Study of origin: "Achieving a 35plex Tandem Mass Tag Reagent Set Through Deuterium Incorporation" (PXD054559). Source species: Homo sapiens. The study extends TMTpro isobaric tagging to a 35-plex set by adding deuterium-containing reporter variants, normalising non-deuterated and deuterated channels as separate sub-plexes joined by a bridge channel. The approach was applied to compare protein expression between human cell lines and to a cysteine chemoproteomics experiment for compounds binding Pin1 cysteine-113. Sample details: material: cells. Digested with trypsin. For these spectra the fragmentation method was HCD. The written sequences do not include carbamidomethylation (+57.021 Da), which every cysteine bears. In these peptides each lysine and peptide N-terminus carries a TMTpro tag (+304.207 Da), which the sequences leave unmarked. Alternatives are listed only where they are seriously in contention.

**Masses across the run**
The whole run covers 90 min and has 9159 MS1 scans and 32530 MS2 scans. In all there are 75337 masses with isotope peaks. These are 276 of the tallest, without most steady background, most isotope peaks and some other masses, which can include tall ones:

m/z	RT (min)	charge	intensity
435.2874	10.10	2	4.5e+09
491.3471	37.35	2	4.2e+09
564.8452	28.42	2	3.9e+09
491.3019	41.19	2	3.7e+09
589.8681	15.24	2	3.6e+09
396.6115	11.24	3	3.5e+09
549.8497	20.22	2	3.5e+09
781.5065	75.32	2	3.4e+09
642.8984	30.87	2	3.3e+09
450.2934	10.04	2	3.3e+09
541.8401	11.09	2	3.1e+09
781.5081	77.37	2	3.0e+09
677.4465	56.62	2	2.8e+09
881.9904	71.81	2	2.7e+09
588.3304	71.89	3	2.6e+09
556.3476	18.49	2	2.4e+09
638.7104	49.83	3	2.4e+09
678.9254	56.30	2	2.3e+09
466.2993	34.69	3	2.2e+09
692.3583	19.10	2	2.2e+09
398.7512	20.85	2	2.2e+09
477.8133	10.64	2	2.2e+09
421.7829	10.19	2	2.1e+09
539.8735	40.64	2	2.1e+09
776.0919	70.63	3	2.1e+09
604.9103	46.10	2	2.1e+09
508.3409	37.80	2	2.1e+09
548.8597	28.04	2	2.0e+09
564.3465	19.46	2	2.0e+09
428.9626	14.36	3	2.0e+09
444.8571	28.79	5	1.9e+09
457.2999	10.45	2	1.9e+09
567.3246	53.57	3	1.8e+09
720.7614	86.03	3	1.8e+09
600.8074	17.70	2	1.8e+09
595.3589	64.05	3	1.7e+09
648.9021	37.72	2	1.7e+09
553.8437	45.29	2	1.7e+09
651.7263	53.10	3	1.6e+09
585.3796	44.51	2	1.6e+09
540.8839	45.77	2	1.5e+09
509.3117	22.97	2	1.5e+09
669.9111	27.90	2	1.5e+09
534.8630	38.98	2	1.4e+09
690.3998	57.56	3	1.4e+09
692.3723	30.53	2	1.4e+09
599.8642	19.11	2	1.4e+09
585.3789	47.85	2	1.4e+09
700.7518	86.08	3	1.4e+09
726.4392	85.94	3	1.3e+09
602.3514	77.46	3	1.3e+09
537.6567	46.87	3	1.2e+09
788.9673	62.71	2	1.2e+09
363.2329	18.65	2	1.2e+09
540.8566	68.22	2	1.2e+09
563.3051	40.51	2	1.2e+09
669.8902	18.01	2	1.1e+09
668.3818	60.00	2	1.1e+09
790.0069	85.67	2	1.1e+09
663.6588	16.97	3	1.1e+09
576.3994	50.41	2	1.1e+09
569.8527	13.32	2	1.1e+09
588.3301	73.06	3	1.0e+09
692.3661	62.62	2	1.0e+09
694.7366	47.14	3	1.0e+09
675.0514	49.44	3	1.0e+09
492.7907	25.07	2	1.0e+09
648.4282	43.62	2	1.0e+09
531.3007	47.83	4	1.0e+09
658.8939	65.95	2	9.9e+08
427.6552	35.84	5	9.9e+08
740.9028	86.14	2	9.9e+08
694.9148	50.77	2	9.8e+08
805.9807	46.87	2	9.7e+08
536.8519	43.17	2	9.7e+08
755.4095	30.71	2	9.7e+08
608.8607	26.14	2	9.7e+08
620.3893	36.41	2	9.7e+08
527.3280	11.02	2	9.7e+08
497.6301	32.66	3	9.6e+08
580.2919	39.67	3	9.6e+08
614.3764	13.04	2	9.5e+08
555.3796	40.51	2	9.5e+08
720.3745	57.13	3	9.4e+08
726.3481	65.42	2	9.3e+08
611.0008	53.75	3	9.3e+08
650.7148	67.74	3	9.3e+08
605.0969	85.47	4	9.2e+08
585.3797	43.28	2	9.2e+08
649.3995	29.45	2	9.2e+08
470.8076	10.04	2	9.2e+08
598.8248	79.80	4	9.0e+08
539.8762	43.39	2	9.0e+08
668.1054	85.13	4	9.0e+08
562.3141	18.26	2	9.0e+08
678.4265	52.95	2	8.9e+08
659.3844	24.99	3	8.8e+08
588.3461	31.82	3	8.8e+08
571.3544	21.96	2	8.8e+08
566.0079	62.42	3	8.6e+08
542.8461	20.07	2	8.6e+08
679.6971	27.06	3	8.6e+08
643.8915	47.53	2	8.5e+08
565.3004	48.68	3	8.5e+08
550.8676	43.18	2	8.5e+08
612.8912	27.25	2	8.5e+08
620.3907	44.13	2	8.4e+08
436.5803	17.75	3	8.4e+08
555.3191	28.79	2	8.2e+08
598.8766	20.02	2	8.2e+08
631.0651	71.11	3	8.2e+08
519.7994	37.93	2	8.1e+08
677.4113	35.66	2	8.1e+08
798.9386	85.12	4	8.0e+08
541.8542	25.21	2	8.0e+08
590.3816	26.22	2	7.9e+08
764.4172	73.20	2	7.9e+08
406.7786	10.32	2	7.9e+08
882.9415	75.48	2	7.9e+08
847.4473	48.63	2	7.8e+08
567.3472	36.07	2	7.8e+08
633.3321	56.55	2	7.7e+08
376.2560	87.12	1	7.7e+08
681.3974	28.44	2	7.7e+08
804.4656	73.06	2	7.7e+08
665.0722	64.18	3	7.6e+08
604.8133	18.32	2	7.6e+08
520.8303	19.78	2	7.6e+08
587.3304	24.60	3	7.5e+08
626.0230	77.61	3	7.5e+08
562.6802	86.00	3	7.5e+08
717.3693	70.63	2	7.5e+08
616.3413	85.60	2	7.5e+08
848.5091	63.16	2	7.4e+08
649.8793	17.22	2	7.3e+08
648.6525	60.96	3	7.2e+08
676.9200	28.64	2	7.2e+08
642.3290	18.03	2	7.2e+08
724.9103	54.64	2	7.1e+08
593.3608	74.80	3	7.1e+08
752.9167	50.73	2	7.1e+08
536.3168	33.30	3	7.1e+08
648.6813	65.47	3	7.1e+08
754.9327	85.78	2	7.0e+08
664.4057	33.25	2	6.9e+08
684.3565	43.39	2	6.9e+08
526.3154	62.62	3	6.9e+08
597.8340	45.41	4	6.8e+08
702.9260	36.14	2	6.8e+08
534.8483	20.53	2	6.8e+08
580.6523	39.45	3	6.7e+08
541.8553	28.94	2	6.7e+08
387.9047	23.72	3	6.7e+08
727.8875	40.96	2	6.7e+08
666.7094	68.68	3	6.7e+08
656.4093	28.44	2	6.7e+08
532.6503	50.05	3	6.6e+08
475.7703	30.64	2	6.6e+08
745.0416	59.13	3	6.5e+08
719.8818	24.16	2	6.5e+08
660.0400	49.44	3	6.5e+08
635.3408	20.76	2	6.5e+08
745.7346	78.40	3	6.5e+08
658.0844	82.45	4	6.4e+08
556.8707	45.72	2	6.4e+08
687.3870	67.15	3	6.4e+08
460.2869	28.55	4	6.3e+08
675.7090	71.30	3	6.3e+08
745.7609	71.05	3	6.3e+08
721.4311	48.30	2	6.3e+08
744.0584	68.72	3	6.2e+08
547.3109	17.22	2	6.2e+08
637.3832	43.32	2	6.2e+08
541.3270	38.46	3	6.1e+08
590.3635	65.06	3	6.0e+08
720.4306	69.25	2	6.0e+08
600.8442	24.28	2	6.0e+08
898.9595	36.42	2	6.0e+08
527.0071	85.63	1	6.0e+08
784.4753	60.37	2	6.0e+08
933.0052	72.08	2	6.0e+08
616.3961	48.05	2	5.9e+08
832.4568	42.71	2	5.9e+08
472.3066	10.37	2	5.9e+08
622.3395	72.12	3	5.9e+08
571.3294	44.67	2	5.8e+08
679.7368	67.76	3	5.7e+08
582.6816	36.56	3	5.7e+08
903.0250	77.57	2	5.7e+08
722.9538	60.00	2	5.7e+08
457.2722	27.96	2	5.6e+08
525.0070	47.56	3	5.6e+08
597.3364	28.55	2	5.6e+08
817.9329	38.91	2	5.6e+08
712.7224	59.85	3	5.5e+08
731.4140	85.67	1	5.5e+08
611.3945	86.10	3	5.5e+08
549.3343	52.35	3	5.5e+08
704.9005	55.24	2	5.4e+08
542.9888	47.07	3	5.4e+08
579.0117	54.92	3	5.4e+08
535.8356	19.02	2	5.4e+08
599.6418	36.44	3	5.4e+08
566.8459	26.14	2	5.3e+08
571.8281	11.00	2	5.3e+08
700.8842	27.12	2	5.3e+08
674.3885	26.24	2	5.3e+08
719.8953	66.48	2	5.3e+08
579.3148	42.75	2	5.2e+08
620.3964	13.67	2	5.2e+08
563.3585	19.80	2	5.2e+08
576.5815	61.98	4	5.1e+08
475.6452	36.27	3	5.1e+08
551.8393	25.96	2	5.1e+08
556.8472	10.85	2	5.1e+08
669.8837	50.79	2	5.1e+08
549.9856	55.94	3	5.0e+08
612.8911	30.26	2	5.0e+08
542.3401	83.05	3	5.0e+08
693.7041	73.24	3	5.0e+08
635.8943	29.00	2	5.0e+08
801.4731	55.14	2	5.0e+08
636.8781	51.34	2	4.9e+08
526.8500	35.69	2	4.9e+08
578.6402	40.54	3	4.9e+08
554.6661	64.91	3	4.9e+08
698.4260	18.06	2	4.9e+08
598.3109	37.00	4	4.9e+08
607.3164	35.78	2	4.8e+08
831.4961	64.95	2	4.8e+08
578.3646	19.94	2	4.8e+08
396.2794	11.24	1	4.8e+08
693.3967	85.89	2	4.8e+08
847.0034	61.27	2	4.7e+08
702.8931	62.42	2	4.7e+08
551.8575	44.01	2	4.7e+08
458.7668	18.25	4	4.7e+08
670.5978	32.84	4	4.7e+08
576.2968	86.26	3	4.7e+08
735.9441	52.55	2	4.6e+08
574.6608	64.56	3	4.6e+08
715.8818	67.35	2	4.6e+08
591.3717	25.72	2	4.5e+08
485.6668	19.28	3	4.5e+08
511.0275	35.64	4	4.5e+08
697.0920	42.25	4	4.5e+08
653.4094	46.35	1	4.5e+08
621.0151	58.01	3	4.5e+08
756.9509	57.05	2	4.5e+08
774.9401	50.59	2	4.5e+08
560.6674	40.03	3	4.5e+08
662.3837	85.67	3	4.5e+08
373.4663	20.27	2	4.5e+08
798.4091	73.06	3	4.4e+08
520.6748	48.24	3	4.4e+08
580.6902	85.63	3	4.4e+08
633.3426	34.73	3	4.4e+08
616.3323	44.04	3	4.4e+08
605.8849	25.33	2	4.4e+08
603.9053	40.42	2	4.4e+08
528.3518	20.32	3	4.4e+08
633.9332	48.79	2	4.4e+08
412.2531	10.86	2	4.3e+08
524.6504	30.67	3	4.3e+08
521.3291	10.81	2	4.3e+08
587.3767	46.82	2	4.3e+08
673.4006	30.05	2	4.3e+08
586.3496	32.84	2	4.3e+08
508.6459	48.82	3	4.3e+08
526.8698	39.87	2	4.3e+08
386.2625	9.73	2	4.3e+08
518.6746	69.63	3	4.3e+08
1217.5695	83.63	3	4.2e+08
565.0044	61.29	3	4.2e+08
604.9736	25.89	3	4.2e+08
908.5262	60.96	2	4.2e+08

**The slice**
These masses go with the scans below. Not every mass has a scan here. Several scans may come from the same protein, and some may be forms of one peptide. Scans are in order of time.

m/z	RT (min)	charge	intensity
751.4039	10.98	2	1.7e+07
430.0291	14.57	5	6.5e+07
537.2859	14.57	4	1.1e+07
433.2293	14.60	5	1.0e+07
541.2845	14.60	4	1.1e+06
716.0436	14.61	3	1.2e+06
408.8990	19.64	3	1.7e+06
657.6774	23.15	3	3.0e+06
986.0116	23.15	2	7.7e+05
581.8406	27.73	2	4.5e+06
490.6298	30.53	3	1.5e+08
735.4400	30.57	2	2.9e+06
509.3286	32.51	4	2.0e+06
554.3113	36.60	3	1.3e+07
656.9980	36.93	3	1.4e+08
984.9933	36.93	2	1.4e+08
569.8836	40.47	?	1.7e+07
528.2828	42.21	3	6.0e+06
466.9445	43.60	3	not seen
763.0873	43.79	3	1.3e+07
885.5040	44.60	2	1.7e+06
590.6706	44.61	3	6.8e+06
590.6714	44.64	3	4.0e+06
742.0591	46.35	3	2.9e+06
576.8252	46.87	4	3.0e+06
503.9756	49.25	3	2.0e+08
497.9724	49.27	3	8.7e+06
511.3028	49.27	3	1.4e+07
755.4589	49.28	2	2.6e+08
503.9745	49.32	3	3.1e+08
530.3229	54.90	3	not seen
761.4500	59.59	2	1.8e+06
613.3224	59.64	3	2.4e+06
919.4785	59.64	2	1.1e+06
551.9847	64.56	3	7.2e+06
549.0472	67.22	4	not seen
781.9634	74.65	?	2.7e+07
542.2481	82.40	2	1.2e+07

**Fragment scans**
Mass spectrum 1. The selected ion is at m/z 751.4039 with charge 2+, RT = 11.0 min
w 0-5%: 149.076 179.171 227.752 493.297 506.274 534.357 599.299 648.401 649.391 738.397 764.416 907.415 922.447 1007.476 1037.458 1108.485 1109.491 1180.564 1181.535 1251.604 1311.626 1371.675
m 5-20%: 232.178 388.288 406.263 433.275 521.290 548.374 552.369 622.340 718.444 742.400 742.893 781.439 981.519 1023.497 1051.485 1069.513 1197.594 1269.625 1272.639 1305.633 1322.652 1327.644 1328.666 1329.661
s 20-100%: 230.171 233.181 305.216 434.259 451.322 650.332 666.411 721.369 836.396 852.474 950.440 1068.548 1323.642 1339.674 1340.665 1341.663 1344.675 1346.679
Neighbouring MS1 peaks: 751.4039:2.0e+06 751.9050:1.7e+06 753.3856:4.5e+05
Interpretation: ESEADNTK
Certainty: 99%
Interpreted peaks: y1 +K (451.322); y2 +T (552.369); y3 +N (666.411); y4 +D (781.439); y5 +A (852.474); y6 +E (981.519); y7 +S (1068.548); b1 +E (434.259); b2 +S (521.290); b3 +E (650.332); b4 +A (721.369); b5 +D (836.396); b6 +N (950.440); b7 +T (1051.485); y2-H2O (534.357); y3-H2O (648.401); y3-NH3 (649.391); y4-NH3 (764.416); a1 (406.263); a2 (493.297); a3 (622.340); a6 (922.447); a7 (1023.497); p-H2O^2 (742.400); p-NH3^2 (742.893); whole tag (305.216)

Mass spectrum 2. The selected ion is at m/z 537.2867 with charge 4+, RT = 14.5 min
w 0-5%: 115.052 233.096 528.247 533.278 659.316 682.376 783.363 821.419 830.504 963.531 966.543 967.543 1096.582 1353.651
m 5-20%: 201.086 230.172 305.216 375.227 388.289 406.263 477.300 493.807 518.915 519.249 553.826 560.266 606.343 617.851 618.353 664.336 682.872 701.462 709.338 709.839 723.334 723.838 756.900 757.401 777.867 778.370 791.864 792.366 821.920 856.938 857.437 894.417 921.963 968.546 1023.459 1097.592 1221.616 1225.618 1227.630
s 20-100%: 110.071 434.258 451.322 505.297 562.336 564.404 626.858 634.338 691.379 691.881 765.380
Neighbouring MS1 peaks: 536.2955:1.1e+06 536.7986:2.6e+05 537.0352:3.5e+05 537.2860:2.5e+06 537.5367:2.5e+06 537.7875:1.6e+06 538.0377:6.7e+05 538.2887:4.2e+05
Interpretation: EAEMEEHREHIK
Certainty: 99%
Interpreted peaks: y1 +K (451.322); y2 +I (564.404); y3 +H (701.462); y4 +E (830.504); y5^2 +R (493.807); y6^2 +H (562.336); y6^3 (375.227); y7^2 +E (626.858); y8^2 +E (691.379); y9^2 +M (756.900); y10^2 +E (821.419); y11^2 +A (856.938); b1 +E (434.258); b2 +A (505.297); b3 +E (634.338); b4 +M (765.380); b5 +E (894.417); b6 +E (1023.459); b9^2 +HRE (723.334); b10^2 +H (791.864); b10^3 (528.247); y6-NH3^2 (553.826); y7-H2O^2 (617.851); y7-NH3^2 (618.353); y8-H2O^2 (682.376); y8-NH3^2 (682.872); a1 (406.263); a2 (477.300); a3 (606.343); AE internal (201.086); HREH internal (560.266); imm. H (110.071); whole tag (305.216); y8^2 isotope (691.881); b9^2 isotope (723.838); y9^2 isotope (757.401); b10^2 isotope (792.366); y10^2 isotope (821.920); y11^2 isotope (857.437)

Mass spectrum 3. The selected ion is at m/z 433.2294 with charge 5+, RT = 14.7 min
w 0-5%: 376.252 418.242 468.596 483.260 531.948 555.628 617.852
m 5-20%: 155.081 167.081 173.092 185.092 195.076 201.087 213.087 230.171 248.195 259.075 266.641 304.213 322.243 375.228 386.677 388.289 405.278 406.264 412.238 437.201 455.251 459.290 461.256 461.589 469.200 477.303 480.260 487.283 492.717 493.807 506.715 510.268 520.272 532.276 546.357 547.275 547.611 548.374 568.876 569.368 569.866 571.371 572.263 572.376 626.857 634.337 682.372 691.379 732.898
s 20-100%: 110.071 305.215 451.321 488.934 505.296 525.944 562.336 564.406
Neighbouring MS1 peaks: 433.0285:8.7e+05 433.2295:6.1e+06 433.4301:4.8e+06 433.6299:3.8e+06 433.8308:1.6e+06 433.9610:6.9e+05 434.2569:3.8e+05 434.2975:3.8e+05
Against scan 2, the neutral mass is about 15.99 Da heavier. Recurring here: that scan's b3, y1, y2, y5^2, y6^2, y6^3, y7^2 and y8^2.
Interpretation: EAEM(+15.99)EEHREHIK
Certainty: 99%
Interpreted peaks: y1 +K (451.321); y2 +I (564.406); y5^2 +REH (493.807); y6^2 +H (562.336); y6^3 (375.228); y7^2 +E (626.857); y7^3 (418.242); y8^2 +E (691.379); y8^3 (461.256); y9^3 +M(+15.99) (510.268); b2 +EA (505.296); b3 +E (634.337); y7-H2O^2 (617.852); y8-H2O^2 (682.372); b2-H2O (487.283); a1 (406.264); a2 (477.303); AE-CO internal (173.092); AE internal (201.087); imm. H (110.071); whole tag (305.215); y8^3 isotope (461.589)

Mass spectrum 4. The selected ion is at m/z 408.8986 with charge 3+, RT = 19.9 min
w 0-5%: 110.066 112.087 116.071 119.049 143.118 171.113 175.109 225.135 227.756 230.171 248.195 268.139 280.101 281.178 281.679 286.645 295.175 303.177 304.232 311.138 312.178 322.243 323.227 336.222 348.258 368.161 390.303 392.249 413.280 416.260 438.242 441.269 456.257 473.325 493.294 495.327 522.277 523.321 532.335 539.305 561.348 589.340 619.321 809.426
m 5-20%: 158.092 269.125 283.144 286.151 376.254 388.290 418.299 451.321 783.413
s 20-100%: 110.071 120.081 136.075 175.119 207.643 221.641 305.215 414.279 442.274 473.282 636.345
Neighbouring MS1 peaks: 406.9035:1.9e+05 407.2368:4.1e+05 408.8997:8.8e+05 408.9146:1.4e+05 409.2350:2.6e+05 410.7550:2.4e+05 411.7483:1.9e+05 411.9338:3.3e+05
Interpretation: HFYGIQR
Certainty: 99%
Interpreted peaks: y1 +R (175.119); y2 +Q (303.177); y3 +I (416.260); y4 +G (473.282); y5 +Y (636.345); y6 +F (783.413); b1 +H (442.274); b1^2 (221.641); b2 +F (589.340); b2^2 (295.175); b4 +YG (809.426); y1-NH3 (158.092); y2-NH3 (286.151); y4-NH3 (456.257); y5-NH3 (619.321); a1 (414.279); a2 (561.348); GI-CO internal (143.118); GI internal (171.113); FY-CO internal (283.144); FY internal (311.138); FYG internal (368.161); imm. H (110.071); imm. R-NH3 (112.087); imm. F (120.081); imm. Y (136.075); whole tag (305.215)

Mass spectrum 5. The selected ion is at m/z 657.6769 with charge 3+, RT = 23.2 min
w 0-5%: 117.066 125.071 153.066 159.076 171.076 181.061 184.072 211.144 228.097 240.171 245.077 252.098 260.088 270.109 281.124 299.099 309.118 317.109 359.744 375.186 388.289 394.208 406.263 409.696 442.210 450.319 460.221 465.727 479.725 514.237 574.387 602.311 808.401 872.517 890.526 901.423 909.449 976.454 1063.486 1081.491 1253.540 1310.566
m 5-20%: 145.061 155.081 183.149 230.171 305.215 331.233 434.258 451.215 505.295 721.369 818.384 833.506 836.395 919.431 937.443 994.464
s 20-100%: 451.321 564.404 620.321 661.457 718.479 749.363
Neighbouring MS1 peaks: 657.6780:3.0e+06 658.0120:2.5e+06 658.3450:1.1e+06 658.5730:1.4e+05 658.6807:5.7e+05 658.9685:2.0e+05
Interpretation: EADESTGSGDGPIK
Certainty: 99%
Interpreted peaks: y1 +K (451.321); y2 +I (564.404); y3 +P (661.457); y3^2 (331.233); y4 +G (718.479); y4^2 (359.744); y5 +D (833.506); y6 +G (890.526); b1 +E (434.258); b2 +A (505.295); b3 +D (620.321); b4 +E (749.363); b5 +S (836.395); b6 +T (937.443); b7 +G (994.464); b8 +S (1081.491); b10 +GD (1253.540); b11 +G (1310.566); y6-H2O (872.517); b3-H2O (602.311); b5-H2O (818.384); b6-H2O (919.431); b7-H2O (976.454); b8-H2O (1063.486); a1 (406.263); a4 (721.369); a5 (808.401); a6 (909.449); GS-CO internal (117.066); GS internal (145.061); GP internal (155.081); TG internal (159.076); PI-CO internal (183.149); PI internal (211.144); DE internal (245.077); SGD internal (260.088); DGP internal (270.109); GSGD internal (317.109); whole tag (305.215)

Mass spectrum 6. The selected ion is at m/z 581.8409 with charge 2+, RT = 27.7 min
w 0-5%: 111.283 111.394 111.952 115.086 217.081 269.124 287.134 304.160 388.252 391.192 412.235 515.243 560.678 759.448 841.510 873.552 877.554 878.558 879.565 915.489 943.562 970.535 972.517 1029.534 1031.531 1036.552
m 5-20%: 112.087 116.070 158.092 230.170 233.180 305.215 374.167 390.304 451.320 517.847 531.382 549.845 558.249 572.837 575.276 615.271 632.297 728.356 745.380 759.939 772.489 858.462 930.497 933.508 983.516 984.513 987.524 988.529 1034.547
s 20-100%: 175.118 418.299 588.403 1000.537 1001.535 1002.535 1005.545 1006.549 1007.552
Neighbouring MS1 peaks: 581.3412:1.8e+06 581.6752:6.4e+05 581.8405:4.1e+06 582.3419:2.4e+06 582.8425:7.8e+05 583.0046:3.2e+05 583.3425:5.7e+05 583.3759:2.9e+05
Interpretation: LLGPSSER
Certainty: 99%
Interpreted peaks: y1 +R (175.118); y2 +E (304.160); y3 +S (391.192); y5 +PS (575.276); y6 +G (632.297); y7 +L (745.380); b1 +L (418.299); b2 +L (531.382); b3 +G (588.403); b5 +PS (772.489); y1-NH3 (158.092); y2-NH3 (287.134); y3-NH3 (374.167); y5-NH3 (558.249); y6-NH3 (615.271); y7-NH3 (728.356); b6-H2O (841.510); a1 (390.304); p-H2O^2 (572.837); imm. R-NH3 (112.087); whole tag (305.215)

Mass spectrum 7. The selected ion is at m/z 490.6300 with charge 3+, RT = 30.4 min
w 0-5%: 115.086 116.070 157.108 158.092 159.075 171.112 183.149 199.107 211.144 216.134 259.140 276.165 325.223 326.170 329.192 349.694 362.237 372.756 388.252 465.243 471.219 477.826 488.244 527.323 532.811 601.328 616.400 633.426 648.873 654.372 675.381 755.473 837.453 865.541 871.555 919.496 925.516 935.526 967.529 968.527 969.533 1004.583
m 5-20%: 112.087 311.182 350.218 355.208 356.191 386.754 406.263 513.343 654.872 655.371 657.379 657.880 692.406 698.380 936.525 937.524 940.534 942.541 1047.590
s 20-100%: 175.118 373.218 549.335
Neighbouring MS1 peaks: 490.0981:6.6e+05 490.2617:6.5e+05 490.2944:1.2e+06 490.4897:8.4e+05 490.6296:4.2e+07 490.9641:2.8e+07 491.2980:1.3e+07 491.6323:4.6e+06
Interpretation: TPLRPLDPTR
Certainty: 99%
Interpreted peaks: y1 +R (175.118); y2 +T (276.165); y3 +P (373.218); y4 +D (488.244); y5 +L (601.328); y6 +P (698.380); y6^2 (349.694); y9^2 +PLR (532.811); b1 +T (406.263); b3 +PL (616.400); b4^2 +R (386.754); b7^2 +PLD (549.335); y1-H2O (157.108); y1-NH3 (158.092); y2-NH3 (259.140); y3-H2O (355.208); y3-NH3 (356.191); y4-NH3 (471.219); y7-NH3 (837.453); y9-NH3 (1047.590); b4-NH3 (755.473); PT-CO internal (171.112); PL-CO internal (183.149); PT internal (199.107); PL internal (211.144); PLD internal (326.170); PLRPLD internal (692.406); imm. R-NH3 (112.087)

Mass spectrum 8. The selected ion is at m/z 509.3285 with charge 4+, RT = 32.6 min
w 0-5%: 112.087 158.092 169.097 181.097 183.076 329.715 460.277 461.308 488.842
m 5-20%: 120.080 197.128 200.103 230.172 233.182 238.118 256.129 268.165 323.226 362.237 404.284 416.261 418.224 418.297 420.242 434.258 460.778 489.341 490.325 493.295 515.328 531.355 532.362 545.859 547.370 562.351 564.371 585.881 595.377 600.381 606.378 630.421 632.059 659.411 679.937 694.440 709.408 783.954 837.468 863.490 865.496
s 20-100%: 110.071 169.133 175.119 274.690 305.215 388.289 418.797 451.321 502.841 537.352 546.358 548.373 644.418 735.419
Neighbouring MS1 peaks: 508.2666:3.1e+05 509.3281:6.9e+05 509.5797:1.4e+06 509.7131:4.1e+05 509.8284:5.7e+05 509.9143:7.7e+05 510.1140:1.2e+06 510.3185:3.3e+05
Interpretation: VKPASPVAQPK
Certainty: 99%
Interpreted peaks: y1 +K (451.321); y2 +P (548.373); y2^2 (274.690); b1 +V (404.284); b2^2 +K (418.797); b4^2 +PA (502.841); b5^2 +S (546.358); b7^2 +PV (644.418); b8^2 +A (679.937); y3-NH3 (659.411); b5-H2O^2 (537.352); b6-H2O^2 (585.881); PA internal (169.097); PV-CO internal (169.133); PV internal (197.128); AQ internal (200.103); PAS-H2O internal (238.118); PAS internal (256.129); PVA internal (268.165); whole tag (305.215)

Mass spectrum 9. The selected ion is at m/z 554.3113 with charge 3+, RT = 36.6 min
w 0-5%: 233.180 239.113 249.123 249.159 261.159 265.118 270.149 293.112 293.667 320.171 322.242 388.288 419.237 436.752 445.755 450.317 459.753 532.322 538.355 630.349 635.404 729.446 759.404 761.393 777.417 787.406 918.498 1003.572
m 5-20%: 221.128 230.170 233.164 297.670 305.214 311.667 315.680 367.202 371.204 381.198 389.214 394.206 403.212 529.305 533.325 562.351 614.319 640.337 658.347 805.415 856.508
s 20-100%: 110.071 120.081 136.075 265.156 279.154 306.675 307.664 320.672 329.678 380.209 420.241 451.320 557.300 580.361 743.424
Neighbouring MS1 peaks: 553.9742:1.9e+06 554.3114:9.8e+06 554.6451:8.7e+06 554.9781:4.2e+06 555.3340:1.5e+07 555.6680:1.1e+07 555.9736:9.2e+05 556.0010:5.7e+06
Interpretation: DHTFLYEK
Certainty: 99%
Interpreted peaks: y1 +K (451.320); y2 +E (580.361); y3 +Y (743.424); y4 +L (856.508); y5 +F (1003.572); b1 +D (420.241); b2 +H (557.300); b2^2 (279.154); b3 +T (658.347); b3^2 (329.678); b4 +F (805.415); b4^2 (403.212); b5 +L (918.498); b5^2 (459.753); y2-H2O (562.351); b2-H2O^2 (270.149); b3-H2O (640.337); b3-H2O^2 (320.672); b4-H2O (787.406); b4-H2O^2 (394.206); a2 (529.305); a3 (630.349); a4 (777.417); TF-CO internal (221.128); FL-CO internal (233.164); HT internal (239.113); TF internal (249.123); FL internal (261.159); YE-CO internal (265.118); YE internal (293.112); imm. H (110.071); imm. F (120.081); imm. Y (136.075); whole tag (305.214)

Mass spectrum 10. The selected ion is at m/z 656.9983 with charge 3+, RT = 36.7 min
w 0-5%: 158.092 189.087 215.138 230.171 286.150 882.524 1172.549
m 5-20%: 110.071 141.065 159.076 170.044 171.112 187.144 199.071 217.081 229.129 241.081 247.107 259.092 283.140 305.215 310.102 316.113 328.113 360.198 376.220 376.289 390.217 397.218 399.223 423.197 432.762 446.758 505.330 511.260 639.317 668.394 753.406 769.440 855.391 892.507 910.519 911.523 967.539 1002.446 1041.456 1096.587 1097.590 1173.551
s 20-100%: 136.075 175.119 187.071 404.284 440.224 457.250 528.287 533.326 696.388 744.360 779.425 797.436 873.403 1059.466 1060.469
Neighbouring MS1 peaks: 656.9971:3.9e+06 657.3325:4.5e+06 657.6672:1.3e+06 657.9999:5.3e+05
Interpretation: VEYTLGEESEAPGQR
Certainty: 99%
Interpreted peaks: y1 +R (175.119); y3 +GQ (360.198); y4 +P (457.250); y4^2 (229.129); y5 +A (528.287); y7 +SE (744.360); y8 +E (873.403); y9 +E (1002.446); y10 +G (1059.466); y11 +L (1172.549); b1 +V (404.284); b2 +E (533.326); b3 +Y (696.388); b4 +T (797.436); b5 +L (910.519); b6 +G (967.539); b7 +E (1096.587); y1-NH3 (158.092); y2-NH3 (286.150); y4-NH3 (440.224); y5-NH3 (511.260); y6-H2O (639.317); y8-H2O (855.391); y10-H2O (1041.456); b4-H2O (779.425); b5-H2O (892.507); a1 (376.289); a2 (505.330); a3 (668.394); a4 (769.440); a5 (882.524); GE-CO internal (159.076); LG internal (171.112); GE internal (187.071); TL-CO internal (187.144); ES-CO internal (189.087); ES-H2O internal (199.071); TL internal (215.138); ES internal (217.081); EE-H2O internal (241.081); EE internal (259.092); PGQ internal (283.140); GEE internal (316.113); imm. Y (136.075); whole tag (305.215); b5 isotope (911.523); y10 isotope (1060.469); y11 isotope (1173.551)

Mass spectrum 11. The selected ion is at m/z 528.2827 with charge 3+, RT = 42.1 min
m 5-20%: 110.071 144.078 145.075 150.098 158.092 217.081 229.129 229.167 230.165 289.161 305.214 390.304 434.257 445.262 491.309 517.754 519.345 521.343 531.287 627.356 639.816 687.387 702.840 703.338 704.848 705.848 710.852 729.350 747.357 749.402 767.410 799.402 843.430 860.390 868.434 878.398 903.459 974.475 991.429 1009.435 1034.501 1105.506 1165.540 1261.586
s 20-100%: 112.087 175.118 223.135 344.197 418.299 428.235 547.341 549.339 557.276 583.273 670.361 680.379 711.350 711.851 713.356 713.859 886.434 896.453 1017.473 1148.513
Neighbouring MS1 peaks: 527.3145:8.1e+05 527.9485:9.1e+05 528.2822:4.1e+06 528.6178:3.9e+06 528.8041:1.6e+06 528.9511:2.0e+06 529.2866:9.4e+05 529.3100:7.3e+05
Interpretation: LMMSELENRR
Certainty: 99%
Interpreted peaks: y1 +R (175.118); y3 +NR (445.262); y3^2 (223.135); y5 +LE (687.387); y5^2 (344.197); y7 +SE (903.459); y8 +M (1034.501); y8^2 (517.754); y9 +M (1165.540); y9^2 (583.273); b1 +L (418.299); b2 +M (549.339); b3 +M (680.379); b4 +S (767.410); b5 +E (896.453); y1-NH3 (158.092); y3-NH3 (428.235); y4-NH3 (557.276); y5-NH3 (670.361); y6-NH3 (799.402); y7-NH3 (886.434); y8-NH3 (1017.473); y9-NH3 (1148.513); b4-H2O (749.402); a1 (390.304); a2 (521.343); SE internal (217.081); imm. R-NH3 (112.087); whole tag (305.214)

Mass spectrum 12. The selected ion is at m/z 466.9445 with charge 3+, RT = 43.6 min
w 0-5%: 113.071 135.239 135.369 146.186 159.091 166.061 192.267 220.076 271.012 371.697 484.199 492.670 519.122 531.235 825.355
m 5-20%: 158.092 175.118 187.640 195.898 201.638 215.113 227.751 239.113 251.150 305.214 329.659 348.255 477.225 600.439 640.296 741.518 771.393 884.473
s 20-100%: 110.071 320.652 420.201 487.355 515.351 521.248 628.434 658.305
Interpretation: PLLLHTGMGR
Certainty: 99%
Interpreted peaks: y1 +R (175.118); y4 +GMG (420.201); y5 +T (521.248); y6 +H (658.305); y6^2 (329.659); y7 +L (771.393); y8 +L (884.473); b2 +PL (515.351); b3 +L (628.434); b4 +L (741.518); y1-NH3 (158.092); y2-NH3 (215.113); y6-H2O (640.296); y6-H2O^2 (320.652); a2 (487.355); a3 (600.439); HT internal (239.113); LH internal (251.150); imm. H (110.071); whole tag (305.214)

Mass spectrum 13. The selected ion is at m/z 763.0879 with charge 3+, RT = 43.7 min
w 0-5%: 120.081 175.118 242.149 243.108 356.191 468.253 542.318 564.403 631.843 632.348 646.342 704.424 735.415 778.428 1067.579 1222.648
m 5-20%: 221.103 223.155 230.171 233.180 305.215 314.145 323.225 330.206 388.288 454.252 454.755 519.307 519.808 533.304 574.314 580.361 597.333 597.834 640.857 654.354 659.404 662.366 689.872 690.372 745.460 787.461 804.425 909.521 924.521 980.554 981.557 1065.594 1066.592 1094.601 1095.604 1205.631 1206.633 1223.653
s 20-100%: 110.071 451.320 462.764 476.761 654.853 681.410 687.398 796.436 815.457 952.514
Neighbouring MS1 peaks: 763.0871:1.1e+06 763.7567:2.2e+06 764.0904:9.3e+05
Interpretation: Q(-17.03)ASIQHIQNAIDTEK
Certainty: 55%
Other contenders: QASIQ(-17.03)HIQNAIDTEK, 15%
The fragments leave the site open.
Interpreted peaks, assuming the first: y1 +K (451.320); y2 +E (580.361); y3 +T (681.410); y4 +D (796.436); y5 +I (909.521); y6 +A (980.554); y7 +N (1094.601); y8 +Q (1222.648); b3 +Q(-17.03)AS (574.314); b4 +I (687.398); b5 +Q (815.457); b6 +H (952.514); b6^2 (476.761); b7 +I (1065.594); b7^2 (533.304); b8^2 +Q (597.333); b9^2 +N (654.354); b10^2 +A (689.872); y4-H2O (778.428); y8-NH3 (1205.631); b6-NH3^2 (468.253); a4 (659.404); a5 (787.461); a6 (924.521); IQ internal (242.149); QN internal (243.108); QNA internal (314.145); IQN internal (356.191); imm. H (110.071); whole tag (305.215); b8^2 isotope (597.834); b9^2 isotope (654.853); y6 isotope (981.557); y7 isotope (1095.604); y8-NH3 isotope (1206.633); y8 isotope (1223.653)

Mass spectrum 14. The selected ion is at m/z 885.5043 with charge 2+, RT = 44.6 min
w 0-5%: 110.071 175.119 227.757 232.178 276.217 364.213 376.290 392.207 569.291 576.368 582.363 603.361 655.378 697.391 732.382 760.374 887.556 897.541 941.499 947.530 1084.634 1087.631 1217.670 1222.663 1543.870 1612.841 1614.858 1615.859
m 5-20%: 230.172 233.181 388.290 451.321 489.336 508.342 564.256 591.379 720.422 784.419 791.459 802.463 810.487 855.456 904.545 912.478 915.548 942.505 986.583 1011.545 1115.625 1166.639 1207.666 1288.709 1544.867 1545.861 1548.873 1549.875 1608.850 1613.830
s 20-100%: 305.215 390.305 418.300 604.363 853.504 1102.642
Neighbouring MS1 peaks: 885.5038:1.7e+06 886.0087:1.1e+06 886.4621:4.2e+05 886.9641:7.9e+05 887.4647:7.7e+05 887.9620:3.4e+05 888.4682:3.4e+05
Interpretation: IADPTLAEM(+15.99)GK
Certainty: 99%
Interpreted peaks: y1 +K (451.321); y2 +G (508.342); y3 +M(+15.99) (655.378); y4 +E (784.419); y5 +A (855.456); y8 +PTL (1166.639); b1 +I (418.300); b2 +A (489.336); b3 +D (604.363); b5 +PT (802.463); b6 +L (915.548); b7 +A (986.583); b8 +E (1115.625); y3-CH4SO (591.379); y4-CH4SO (720.422); y5-CH4SO (791.459); y6-CH4SO (904.545); y8-CH4SO (1102.642); y9-CH4SO (1217.670); y10-CH4SO (1288.709); b6-H2O (897.541); a1 (390.305); a3 (576.368); a6 (887.556); a8 (1087.631); p-CH4SO^2 (853.504); whole tag (305.215)

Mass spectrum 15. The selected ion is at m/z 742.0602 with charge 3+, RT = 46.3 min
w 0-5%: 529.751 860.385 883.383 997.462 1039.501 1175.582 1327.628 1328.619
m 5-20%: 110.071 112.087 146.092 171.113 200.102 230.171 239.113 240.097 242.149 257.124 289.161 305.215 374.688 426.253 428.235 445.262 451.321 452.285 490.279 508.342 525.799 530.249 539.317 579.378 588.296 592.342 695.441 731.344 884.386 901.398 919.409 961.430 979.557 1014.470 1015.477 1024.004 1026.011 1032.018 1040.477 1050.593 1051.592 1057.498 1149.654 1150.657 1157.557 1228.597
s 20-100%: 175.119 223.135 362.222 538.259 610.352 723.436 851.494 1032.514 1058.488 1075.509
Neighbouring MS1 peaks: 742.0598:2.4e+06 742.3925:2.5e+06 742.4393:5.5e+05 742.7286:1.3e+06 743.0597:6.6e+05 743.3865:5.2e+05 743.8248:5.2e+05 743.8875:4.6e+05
Interpretation: FSALQQAVPTESTDNRR
Certainty: 99%
Interpreted peaks: y1 +R (175.119); y3 +NR (445.262); y3^2 (223.135); y6^2 +STD (374.688); y9 +PTE (1075.509); y9^2 (538.259); b1 +F (452.285); b2 +S (539.317); b3 +A (610.352); b4 +L (723.436); b5 +Q (851.494); b6 +Q (979.557); b7 +A (1050.593); b8 +V (1149.654); y3-NH3 (428.235); y6-NH3 (731.344); y7-NH3 (860.385); y8-NH3 (961.430); y9-H2O (1057.498); y9-NH3 (1058.488); y9-NH3^2 (529.751); y10-NH3 (1157.557); y11-NH3 (1228.597); b3-H2O (592.342); a4 (695.441); AV internal (171.113); QA internal (200.102); LQ internal (242.149); QQ internal (257.124); imm. R-NH3 (112.087); whole tag (305.215); y9-NH3^2 isotope (530.249); b7 isotope (1051.592); b8 isotope (1150.657)

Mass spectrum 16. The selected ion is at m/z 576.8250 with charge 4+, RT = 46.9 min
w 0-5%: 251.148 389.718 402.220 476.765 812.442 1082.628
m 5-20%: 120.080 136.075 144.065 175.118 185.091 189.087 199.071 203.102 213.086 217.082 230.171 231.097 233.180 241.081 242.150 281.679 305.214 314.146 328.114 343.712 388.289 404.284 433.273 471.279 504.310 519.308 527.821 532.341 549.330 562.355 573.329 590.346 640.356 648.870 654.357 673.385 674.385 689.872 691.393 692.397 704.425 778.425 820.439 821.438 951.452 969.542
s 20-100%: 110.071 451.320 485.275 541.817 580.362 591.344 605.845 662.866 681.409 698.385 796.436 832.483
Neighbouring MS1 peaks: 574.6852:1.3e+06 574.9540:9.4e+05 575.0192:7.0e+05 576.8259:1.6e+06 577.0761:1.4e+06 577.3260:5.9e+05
Interpretation: QASIQHIQNAIDTEK
Certainty: 99%
Interpreted peaks: y1 +K (451.320); y2 +E (580.362); y3 +T (681.409); y4 +D (796.436); b1 +Q (433.273); b2 +A (504.310); b3 +S (591.344); b4 +I (704.425); b5 +Q (832.483); b6 +H (969.542); b6^2 (485.275); b7 +I (1082.628); b7^2 (541.817); b8^2 +Q (605.845); b9^2 +N (662.866); b10^2 +A (698.385); b12^2 +ID (812.442); y2-H2O (562.355); y2-H2O^2 (281.679); y4-H2O (778.425); y4-H2O^2 (389.718); b3-H2O (573.329); b6-NH3^2 (476.765); b9-NH3^2 (654.357); b10-NH3^2 (689.872); DT-CO internal (189.087); DT-H2O internal (199.071); TE-CO internal (203.102); TE-H2O internal (213.086); DT internal (217.082); TE internal (231.097); IQ internal (242.150); HI internal (251.148); QNA internal (314.146); imm. H (110.071); whole tag (305.214)

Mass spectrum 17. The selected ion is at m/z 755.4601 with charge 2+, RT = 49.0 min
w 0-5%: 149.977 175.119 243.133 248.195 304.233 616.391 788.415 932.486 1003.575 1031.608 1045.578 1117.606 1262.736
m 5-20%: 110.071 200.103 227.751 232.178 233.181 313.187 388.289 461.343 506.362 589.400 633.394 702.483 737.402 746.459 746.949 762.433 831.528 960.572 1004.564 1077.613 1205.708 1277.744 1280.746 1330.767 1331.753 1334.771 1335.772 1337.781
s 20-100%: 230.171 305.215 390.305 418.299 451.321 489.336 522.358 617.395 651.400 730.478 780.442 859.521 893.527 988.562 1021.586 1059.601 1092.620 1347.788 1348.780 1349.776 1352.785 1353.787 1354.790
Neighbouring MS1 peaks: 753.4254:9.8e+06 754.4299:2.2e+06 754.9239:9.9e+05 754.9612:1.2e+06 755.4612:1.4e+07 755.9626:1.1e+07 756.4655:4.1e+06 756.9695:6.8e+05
Interpretation: LAQLEEAK
Certainty: 99%
Interpreted peaks: y1 +K (451.321); y2 +A (522.358); y3 +E (651.400); y4 +E (780.442); y5 +L (893.527); y6 +Q (1021.586); y7 +A (1092.620); b1 +L (418.299); b2 +A (489.336); b3 +Q (617.395); b4 +L (730.478); b5 +E (859.521); b6 +E (988.562); b7 +A (1059.601); y3-H2O (633.394); y4-H2O (762.433); y6-H2O (1003.575); y6-NH3 (1004.564); a1 (390.305); a2 (461.343); a3 (589.400); a4 (702.483); a5 (831.528); a6 (960.572); a7 (1031.608); p-H2O^2 (746.459); p-NH3^2 (746.949); AQ internal (200.103); LE internal (243.133); AQL internal (313.187); whole tag (305.215)

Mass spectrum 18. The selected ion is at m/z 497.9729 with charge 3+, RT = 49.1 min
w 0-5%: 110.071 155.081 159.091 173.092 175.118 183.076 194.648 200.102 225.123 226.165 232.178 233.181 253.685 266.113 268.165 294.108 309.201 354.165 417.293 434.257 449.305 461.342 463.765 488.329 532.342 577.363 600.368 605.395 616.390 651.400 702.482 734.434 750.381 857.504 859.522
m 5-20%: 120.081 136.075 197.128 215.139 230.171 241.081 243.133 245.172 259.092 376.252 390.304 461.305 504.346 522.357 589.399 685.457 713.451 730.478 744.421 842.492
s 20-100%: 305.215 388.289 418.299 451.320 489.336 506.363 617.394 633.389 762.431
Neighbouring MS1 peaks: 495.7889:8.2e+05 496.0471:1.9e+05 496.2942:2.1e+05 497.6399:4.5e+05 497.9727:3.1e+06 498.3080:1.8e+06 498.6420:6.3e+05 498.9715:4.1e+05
Compared with scan 17, the neutral mass is about 18.01 Da lighter. The peaks in common include that scan's b1, b2, b3, b4, b5, y1 and y2. Shifted by that mass: scan 17's y3 to 633.389, y4 to 762.431.
Interpretation: LAQLEE(-18.01)AK
Certainty: 70%
Other contenders: LAQLE(-18.01)EAK, 15%
The fragments leave the site open.
Interpreted peaks, assuming the first: y1 +K (451.320); y1^2 (226.165); y2 +A (522.357); y3 +E(-18.01) (633.389); y4 +E (762.431); b1 +L (418.299); b2 +A (489.336); b3 +Q (617.394); b4 +L (730.478); b5 +E (859.522); y2-H2O (504.346); y4-H2O (744.421); y5-H2O (857.504); b3-NH3 (600.368); b4-NH3 (713.451); b5-NH3 (842.492); a1 (390.304); a2 (461.342); a3 (589.399); a4 (702.482); E(-18.01)A-CO internal (155.081); E(-18.01)A internal (183.076); AQ internal (200.102); LE-CO internal (215.139); LE-H2O internal (225.123); EE(-18.01) internal (241.081); LE internal (243.133); LEE(-18.01) internal (354.165); whole tag (305.215)

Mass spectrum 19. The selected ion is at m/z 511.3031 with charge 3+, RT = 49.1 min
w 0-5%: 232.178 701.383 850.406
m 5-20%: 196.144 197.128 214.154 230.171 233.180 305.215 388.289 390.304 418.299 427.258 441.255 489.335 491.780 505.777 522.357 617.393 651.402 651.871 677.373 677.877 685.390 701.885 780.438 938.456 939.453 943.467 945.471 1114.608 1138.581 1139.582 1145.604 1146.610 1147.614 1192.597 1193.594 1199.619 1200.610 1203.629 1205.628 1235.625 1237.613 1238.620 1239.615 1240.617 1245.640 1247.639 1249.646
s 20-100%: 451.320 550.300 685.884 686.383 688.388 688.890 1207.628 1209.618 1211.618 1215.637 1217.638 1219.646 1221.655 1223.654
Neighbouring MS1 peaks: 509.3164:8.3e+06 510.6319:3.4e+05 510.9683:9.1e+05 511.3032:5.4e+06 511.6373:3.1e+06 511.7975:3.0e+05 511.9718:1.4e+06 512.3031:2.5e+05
Interpretation: no confident match

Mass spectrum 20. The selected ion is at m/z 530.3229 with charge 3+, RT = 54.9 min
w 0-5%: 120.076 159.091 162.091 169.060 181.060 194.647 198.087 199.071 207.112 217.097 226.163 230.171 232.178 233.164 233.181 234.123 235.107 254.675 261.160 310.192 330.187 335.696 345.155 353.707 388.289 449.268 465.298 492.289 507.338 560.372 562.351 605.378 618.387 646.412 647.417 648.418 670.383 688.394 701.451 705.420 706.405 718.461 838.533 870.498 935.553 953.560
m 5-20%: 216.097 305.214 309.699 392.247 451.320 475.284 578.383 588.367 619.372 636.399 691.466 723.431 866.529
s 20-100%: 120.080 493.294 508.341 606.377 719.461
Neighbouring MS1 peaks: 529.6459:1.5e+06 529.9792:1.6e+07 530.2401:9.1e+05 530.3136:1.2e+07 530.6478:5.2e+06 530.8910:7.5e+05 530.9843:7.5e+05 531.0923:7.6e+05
Interpretation: STLLFSQGK
Certainty: 99%
Interpreted peaks: y1 +K (451.320); y1^2 (226.163); y2 +G (508.341); y2^2 (254.675); y3 +Q (636.399); y4 +S (723.431); y5 +F (870.498); b1 +S (392.247); b2 +T (493.294); b3 +L (606.377); b4 +L (719.461); b5 +F (866.529); b6 +S (953.560); y3-H2O (618.387); y3-NH3 (619.372); y3-NH3^2 (310.192); y4-H2O (705.420); y4-NH3 (706.405); y4-NH3^2 (353.707); b2-H2O (475.284); b3-H2O (588.367); b4-H2O (701.451); b6-H2O (935.553); a2 (465.298); a3 (578.383); a4 (691.466); a5 (838.533); SQ-H2O internal (198.087); FS-CO internal (207.112); SQ internal (216.097); FS-H2O internal (217.097); LF-CO internal (233.164); FS internal (235.107); LF internal (261.160); imm. F (120.080); whole tag (305.214)

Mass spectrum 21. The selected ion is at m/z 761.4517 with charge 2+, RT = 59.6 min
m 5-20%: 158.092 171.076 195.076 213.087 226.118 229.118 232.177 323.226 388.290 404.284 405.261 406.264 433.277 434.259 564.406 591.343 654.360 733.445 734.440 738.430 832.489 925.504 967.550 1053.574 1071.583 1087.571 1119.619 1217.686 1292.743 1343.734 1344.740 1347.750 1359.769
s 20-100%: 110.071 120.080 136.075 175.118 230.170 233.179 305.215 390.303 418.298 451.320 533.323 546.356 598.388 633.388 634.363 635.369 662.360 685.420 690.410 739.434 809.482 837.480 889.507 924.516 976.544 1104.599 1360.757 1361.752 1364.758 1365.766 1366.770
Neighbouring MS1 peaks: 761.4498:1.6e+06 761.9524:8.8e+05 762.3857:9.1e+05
Interpretation: IQSGFSFK
Certainty: 99%
Interpreted peaks: y1 +K (451.320); y2 +F (598.388); y3 +S (685.420); y4 +F (832.489); y5 +G (889.507); y6 +S (976.544); y7 +Q (1104.599); b1 +I (418.298); b2 +Q (546.356); b3 +S (633.388); b4 +G (690.410); b5 +F (837.480); b6 +S (924.516); b7 +F (1071.583); y7-NH3 (1087.571); b7-H2O (1053.574); a1 (390.303); a5 (809.482); imm. F (120.080); whole tag (305.215)

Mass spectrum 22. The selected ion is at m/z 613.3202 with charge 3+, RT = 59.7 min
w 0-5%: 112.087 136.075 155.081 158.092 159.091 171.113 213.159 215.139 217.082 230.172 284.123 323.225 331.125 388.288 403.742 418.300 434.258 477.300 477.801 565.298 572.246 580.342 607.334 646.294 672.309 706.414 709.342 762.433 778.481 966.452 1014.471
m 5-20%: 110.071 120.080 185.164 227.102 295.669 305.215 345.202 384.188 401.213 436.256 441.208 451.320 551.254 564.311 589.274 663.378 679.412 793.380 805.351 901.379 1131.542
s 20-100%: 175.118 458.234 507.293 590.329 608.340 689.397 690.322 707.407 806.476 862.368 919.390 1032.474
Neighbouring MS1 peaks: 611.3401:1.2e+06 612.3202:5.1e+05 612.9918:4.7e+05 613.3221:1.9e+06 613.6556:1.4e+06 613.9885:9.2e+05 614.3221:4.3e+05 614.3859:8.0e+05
Interpretation: MATVVLGGDTMGPER
Certainty: 99%
Interpreted peaks: y1 +R (175.118); y3 +PE (401.213); y4 +G (458.234); y5 +M (589.274); y6 +T (690.322); y7 +D (805.351); y8 +G (862.368); y9 +G (919.390); y10 +L (1032.474); y11 +V (1131.542); b1 +M (436.256); b2 +A (507.293); b3 +T (608.340); b4 +V (707.407); b5 +V (806.476); y1-NH3 (158.092); y3-NH3 (384.188); y4-NH3 (441.208); y5-NH3 (572.246); y6-H2O (672.309); y9-H2O (901.379); y10-H2O (1014.471); b3-H2O (590.329); b4-H2O (689.397); a3 (580.342); a4 (679.412); a5 (778.481); GP internal (155.081); LG internal (171.113); VL-CO internal (185.164); VL internal (213.159); DT internal (217.082); PE internal (227.102); GPE internal (284.123); GGDT internal (331.125); imm. R-NH3 (112.087); whole tag (305.215)

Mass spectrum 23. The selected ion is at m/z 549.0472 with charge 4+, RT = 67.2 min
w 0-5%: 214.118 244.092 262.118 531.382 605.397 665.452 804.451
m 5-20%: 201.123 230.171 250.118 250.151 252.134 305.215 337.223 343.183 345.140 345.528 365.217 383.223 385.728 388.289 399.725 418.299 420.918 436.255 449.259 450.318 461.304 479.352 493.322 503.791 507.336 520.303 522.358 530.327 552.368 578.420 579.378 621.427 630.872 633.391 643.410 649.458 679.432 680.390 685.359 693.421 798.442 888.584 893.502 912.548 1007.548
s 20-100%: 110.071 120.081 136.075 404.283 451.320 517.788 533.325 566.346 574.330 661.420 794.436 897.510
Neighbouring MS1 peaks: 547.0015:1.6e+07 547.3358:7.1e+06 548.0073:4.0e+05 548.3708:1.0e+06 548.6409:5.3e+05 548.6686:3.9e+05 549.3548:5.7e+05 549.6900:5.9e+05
Interpretation: VEFNVNYTQDLDK
Certainty: 99%
Interpreted peaks: y1 +K (451.320); y2 +D (566.346); y3 +L (679.432); b1 +V (404.283); b2 +E (533.325); b3 +F (680.390); b4 +N (794.436); b5 +V (893.502); b6 +N (1007.548); y3-H2O (661.420); TQD internal (345.140); imm. F (120.081); imm. Y (136.075); whole tag (305.215)

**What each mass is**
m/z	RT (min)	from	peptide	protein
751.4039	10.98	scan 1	ESEADNTK	PDLIM5
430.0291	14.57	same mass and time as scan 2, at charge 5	EAEMEEHREHIK	EIF4G1
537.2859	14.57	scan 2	EAEMEEHREHIK	EIF4G1
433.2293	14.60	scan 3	EAEM(+15.99)EEHREHIK	EIF4G1
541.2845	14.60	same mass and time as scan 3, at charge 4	EAEM(+15.99)EEHREHIK	EIF4G1
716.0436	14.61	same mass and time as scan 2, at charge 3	EAEMEEHREHIK	EIF4G1
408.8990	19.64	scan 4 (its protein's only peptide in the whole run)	HFYGIQR	IMMP1L (rests on one peptide)
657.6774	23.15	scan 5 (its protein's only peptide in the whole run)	EADESTGSGDGPIK	CLGN (rests on one peptide)
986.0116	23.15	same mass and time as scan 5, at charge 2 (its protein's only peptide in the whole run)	EADESTGSGDGPIK	CLGN (rests on one peptide)
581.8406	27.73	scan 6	LLGPSSER	ITSN2
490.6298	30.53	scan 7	TPLRPLDPTR	EIF4G1
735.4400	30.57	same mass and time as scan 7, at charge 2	TPLRPLDPTR	EIF4G1
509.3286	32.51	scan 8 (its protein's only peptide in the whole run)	VKPASPVAQPK	RBM33 (rests on one peptide)
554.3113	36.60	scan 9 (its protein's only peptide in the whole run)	DHTFLYEK	ERG28 (rests on one peptide)
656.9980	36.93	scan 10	VEYTLGEESEAPGQR	EIF4G1
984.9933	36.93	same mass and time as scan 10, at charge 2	VEYTLGEESEAPGQR	EIF4G1
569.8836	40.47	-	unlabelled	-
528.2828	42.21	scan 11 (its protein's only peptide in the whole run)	LMMSELENRR	AK4 (rests on one peptide)
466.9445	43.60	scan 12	PLLLHTGMGR	NIF3L1
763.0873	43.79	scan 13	Q(-17.03)ASIQHIQNAIDTEK (uncertain)	ATP5PB, if the peptide is right
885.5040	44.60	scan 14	IADPTLAEM(+15.99)GK	PDXDC1 (or a close relative)
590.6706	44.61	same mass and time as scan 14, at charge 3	IADPTLAEM(+15.99)GK	PDXDC1 (or a close relative)
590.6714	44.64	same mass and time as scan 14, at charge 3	IADPTLAEM(+15.99)GK	PDXDC1 (or a close relative)
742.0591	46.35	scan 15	FSALQQAVPTESTDNRR	EIF4G1
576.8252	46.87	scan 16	QASIQHIQNAIDTEK	ATP5PB
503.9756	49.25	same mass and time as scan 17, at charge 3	LAQLEEAK	ATP5PB
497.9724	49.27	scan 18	LAQLEE(-18.01)AK (site uncertain)	ATP5PB
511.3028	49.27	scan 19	unlabelled	-
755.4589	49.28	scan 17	LAQLEEAK	ATP5PB
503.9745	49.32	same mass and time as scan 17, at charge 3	LAQLEEAK	ATP5PB
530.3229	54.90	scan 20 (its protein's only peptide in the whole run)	STLLFSQGK	GTF3C3 (rests on one peptide)
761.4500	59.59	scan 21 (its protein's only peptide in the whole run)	IQSGFSFK	RMDN3 (rests on one peptide)
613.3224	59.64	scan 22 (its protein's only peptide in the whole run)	MATVVLGGDTMGPER	MEA1 (rests on one peptide)
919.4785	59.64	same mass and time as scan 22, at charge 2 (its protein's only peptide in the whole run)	MATVVLGGDTMGPER	MEA1 (rests on one peptide)
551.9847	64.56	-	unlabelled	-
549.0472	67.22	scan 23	VEFNVNYTQDLDK	NIF3L1
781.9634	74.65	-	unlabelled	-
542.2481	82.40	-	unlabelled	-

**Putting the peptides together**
- Scans 2, 3, 7, 10 and 15: 4 peptides of Eukaryotic translation initiation factor 4 gamma 1 (EIF4G1, Q04637). These scans cover residues 647-656, 1008-1019, 1123-1139 and 1422-1436 of its 1599 residues.
- Scans 12 and 23: 2 peptides of NIF3-like protein 1 (NIF3L1, Q9GZT8). These scans cover residues 169-181 and 243-252 of its 377 residues.
- Scans 16, 17 and 18: 2 peptides of ATP synthase peripheral stalk subunit b, mitochondrial (ATP5PB, P24539). These scans cover residues 132-154 of its 256 residues. Scan 13 may belong here too.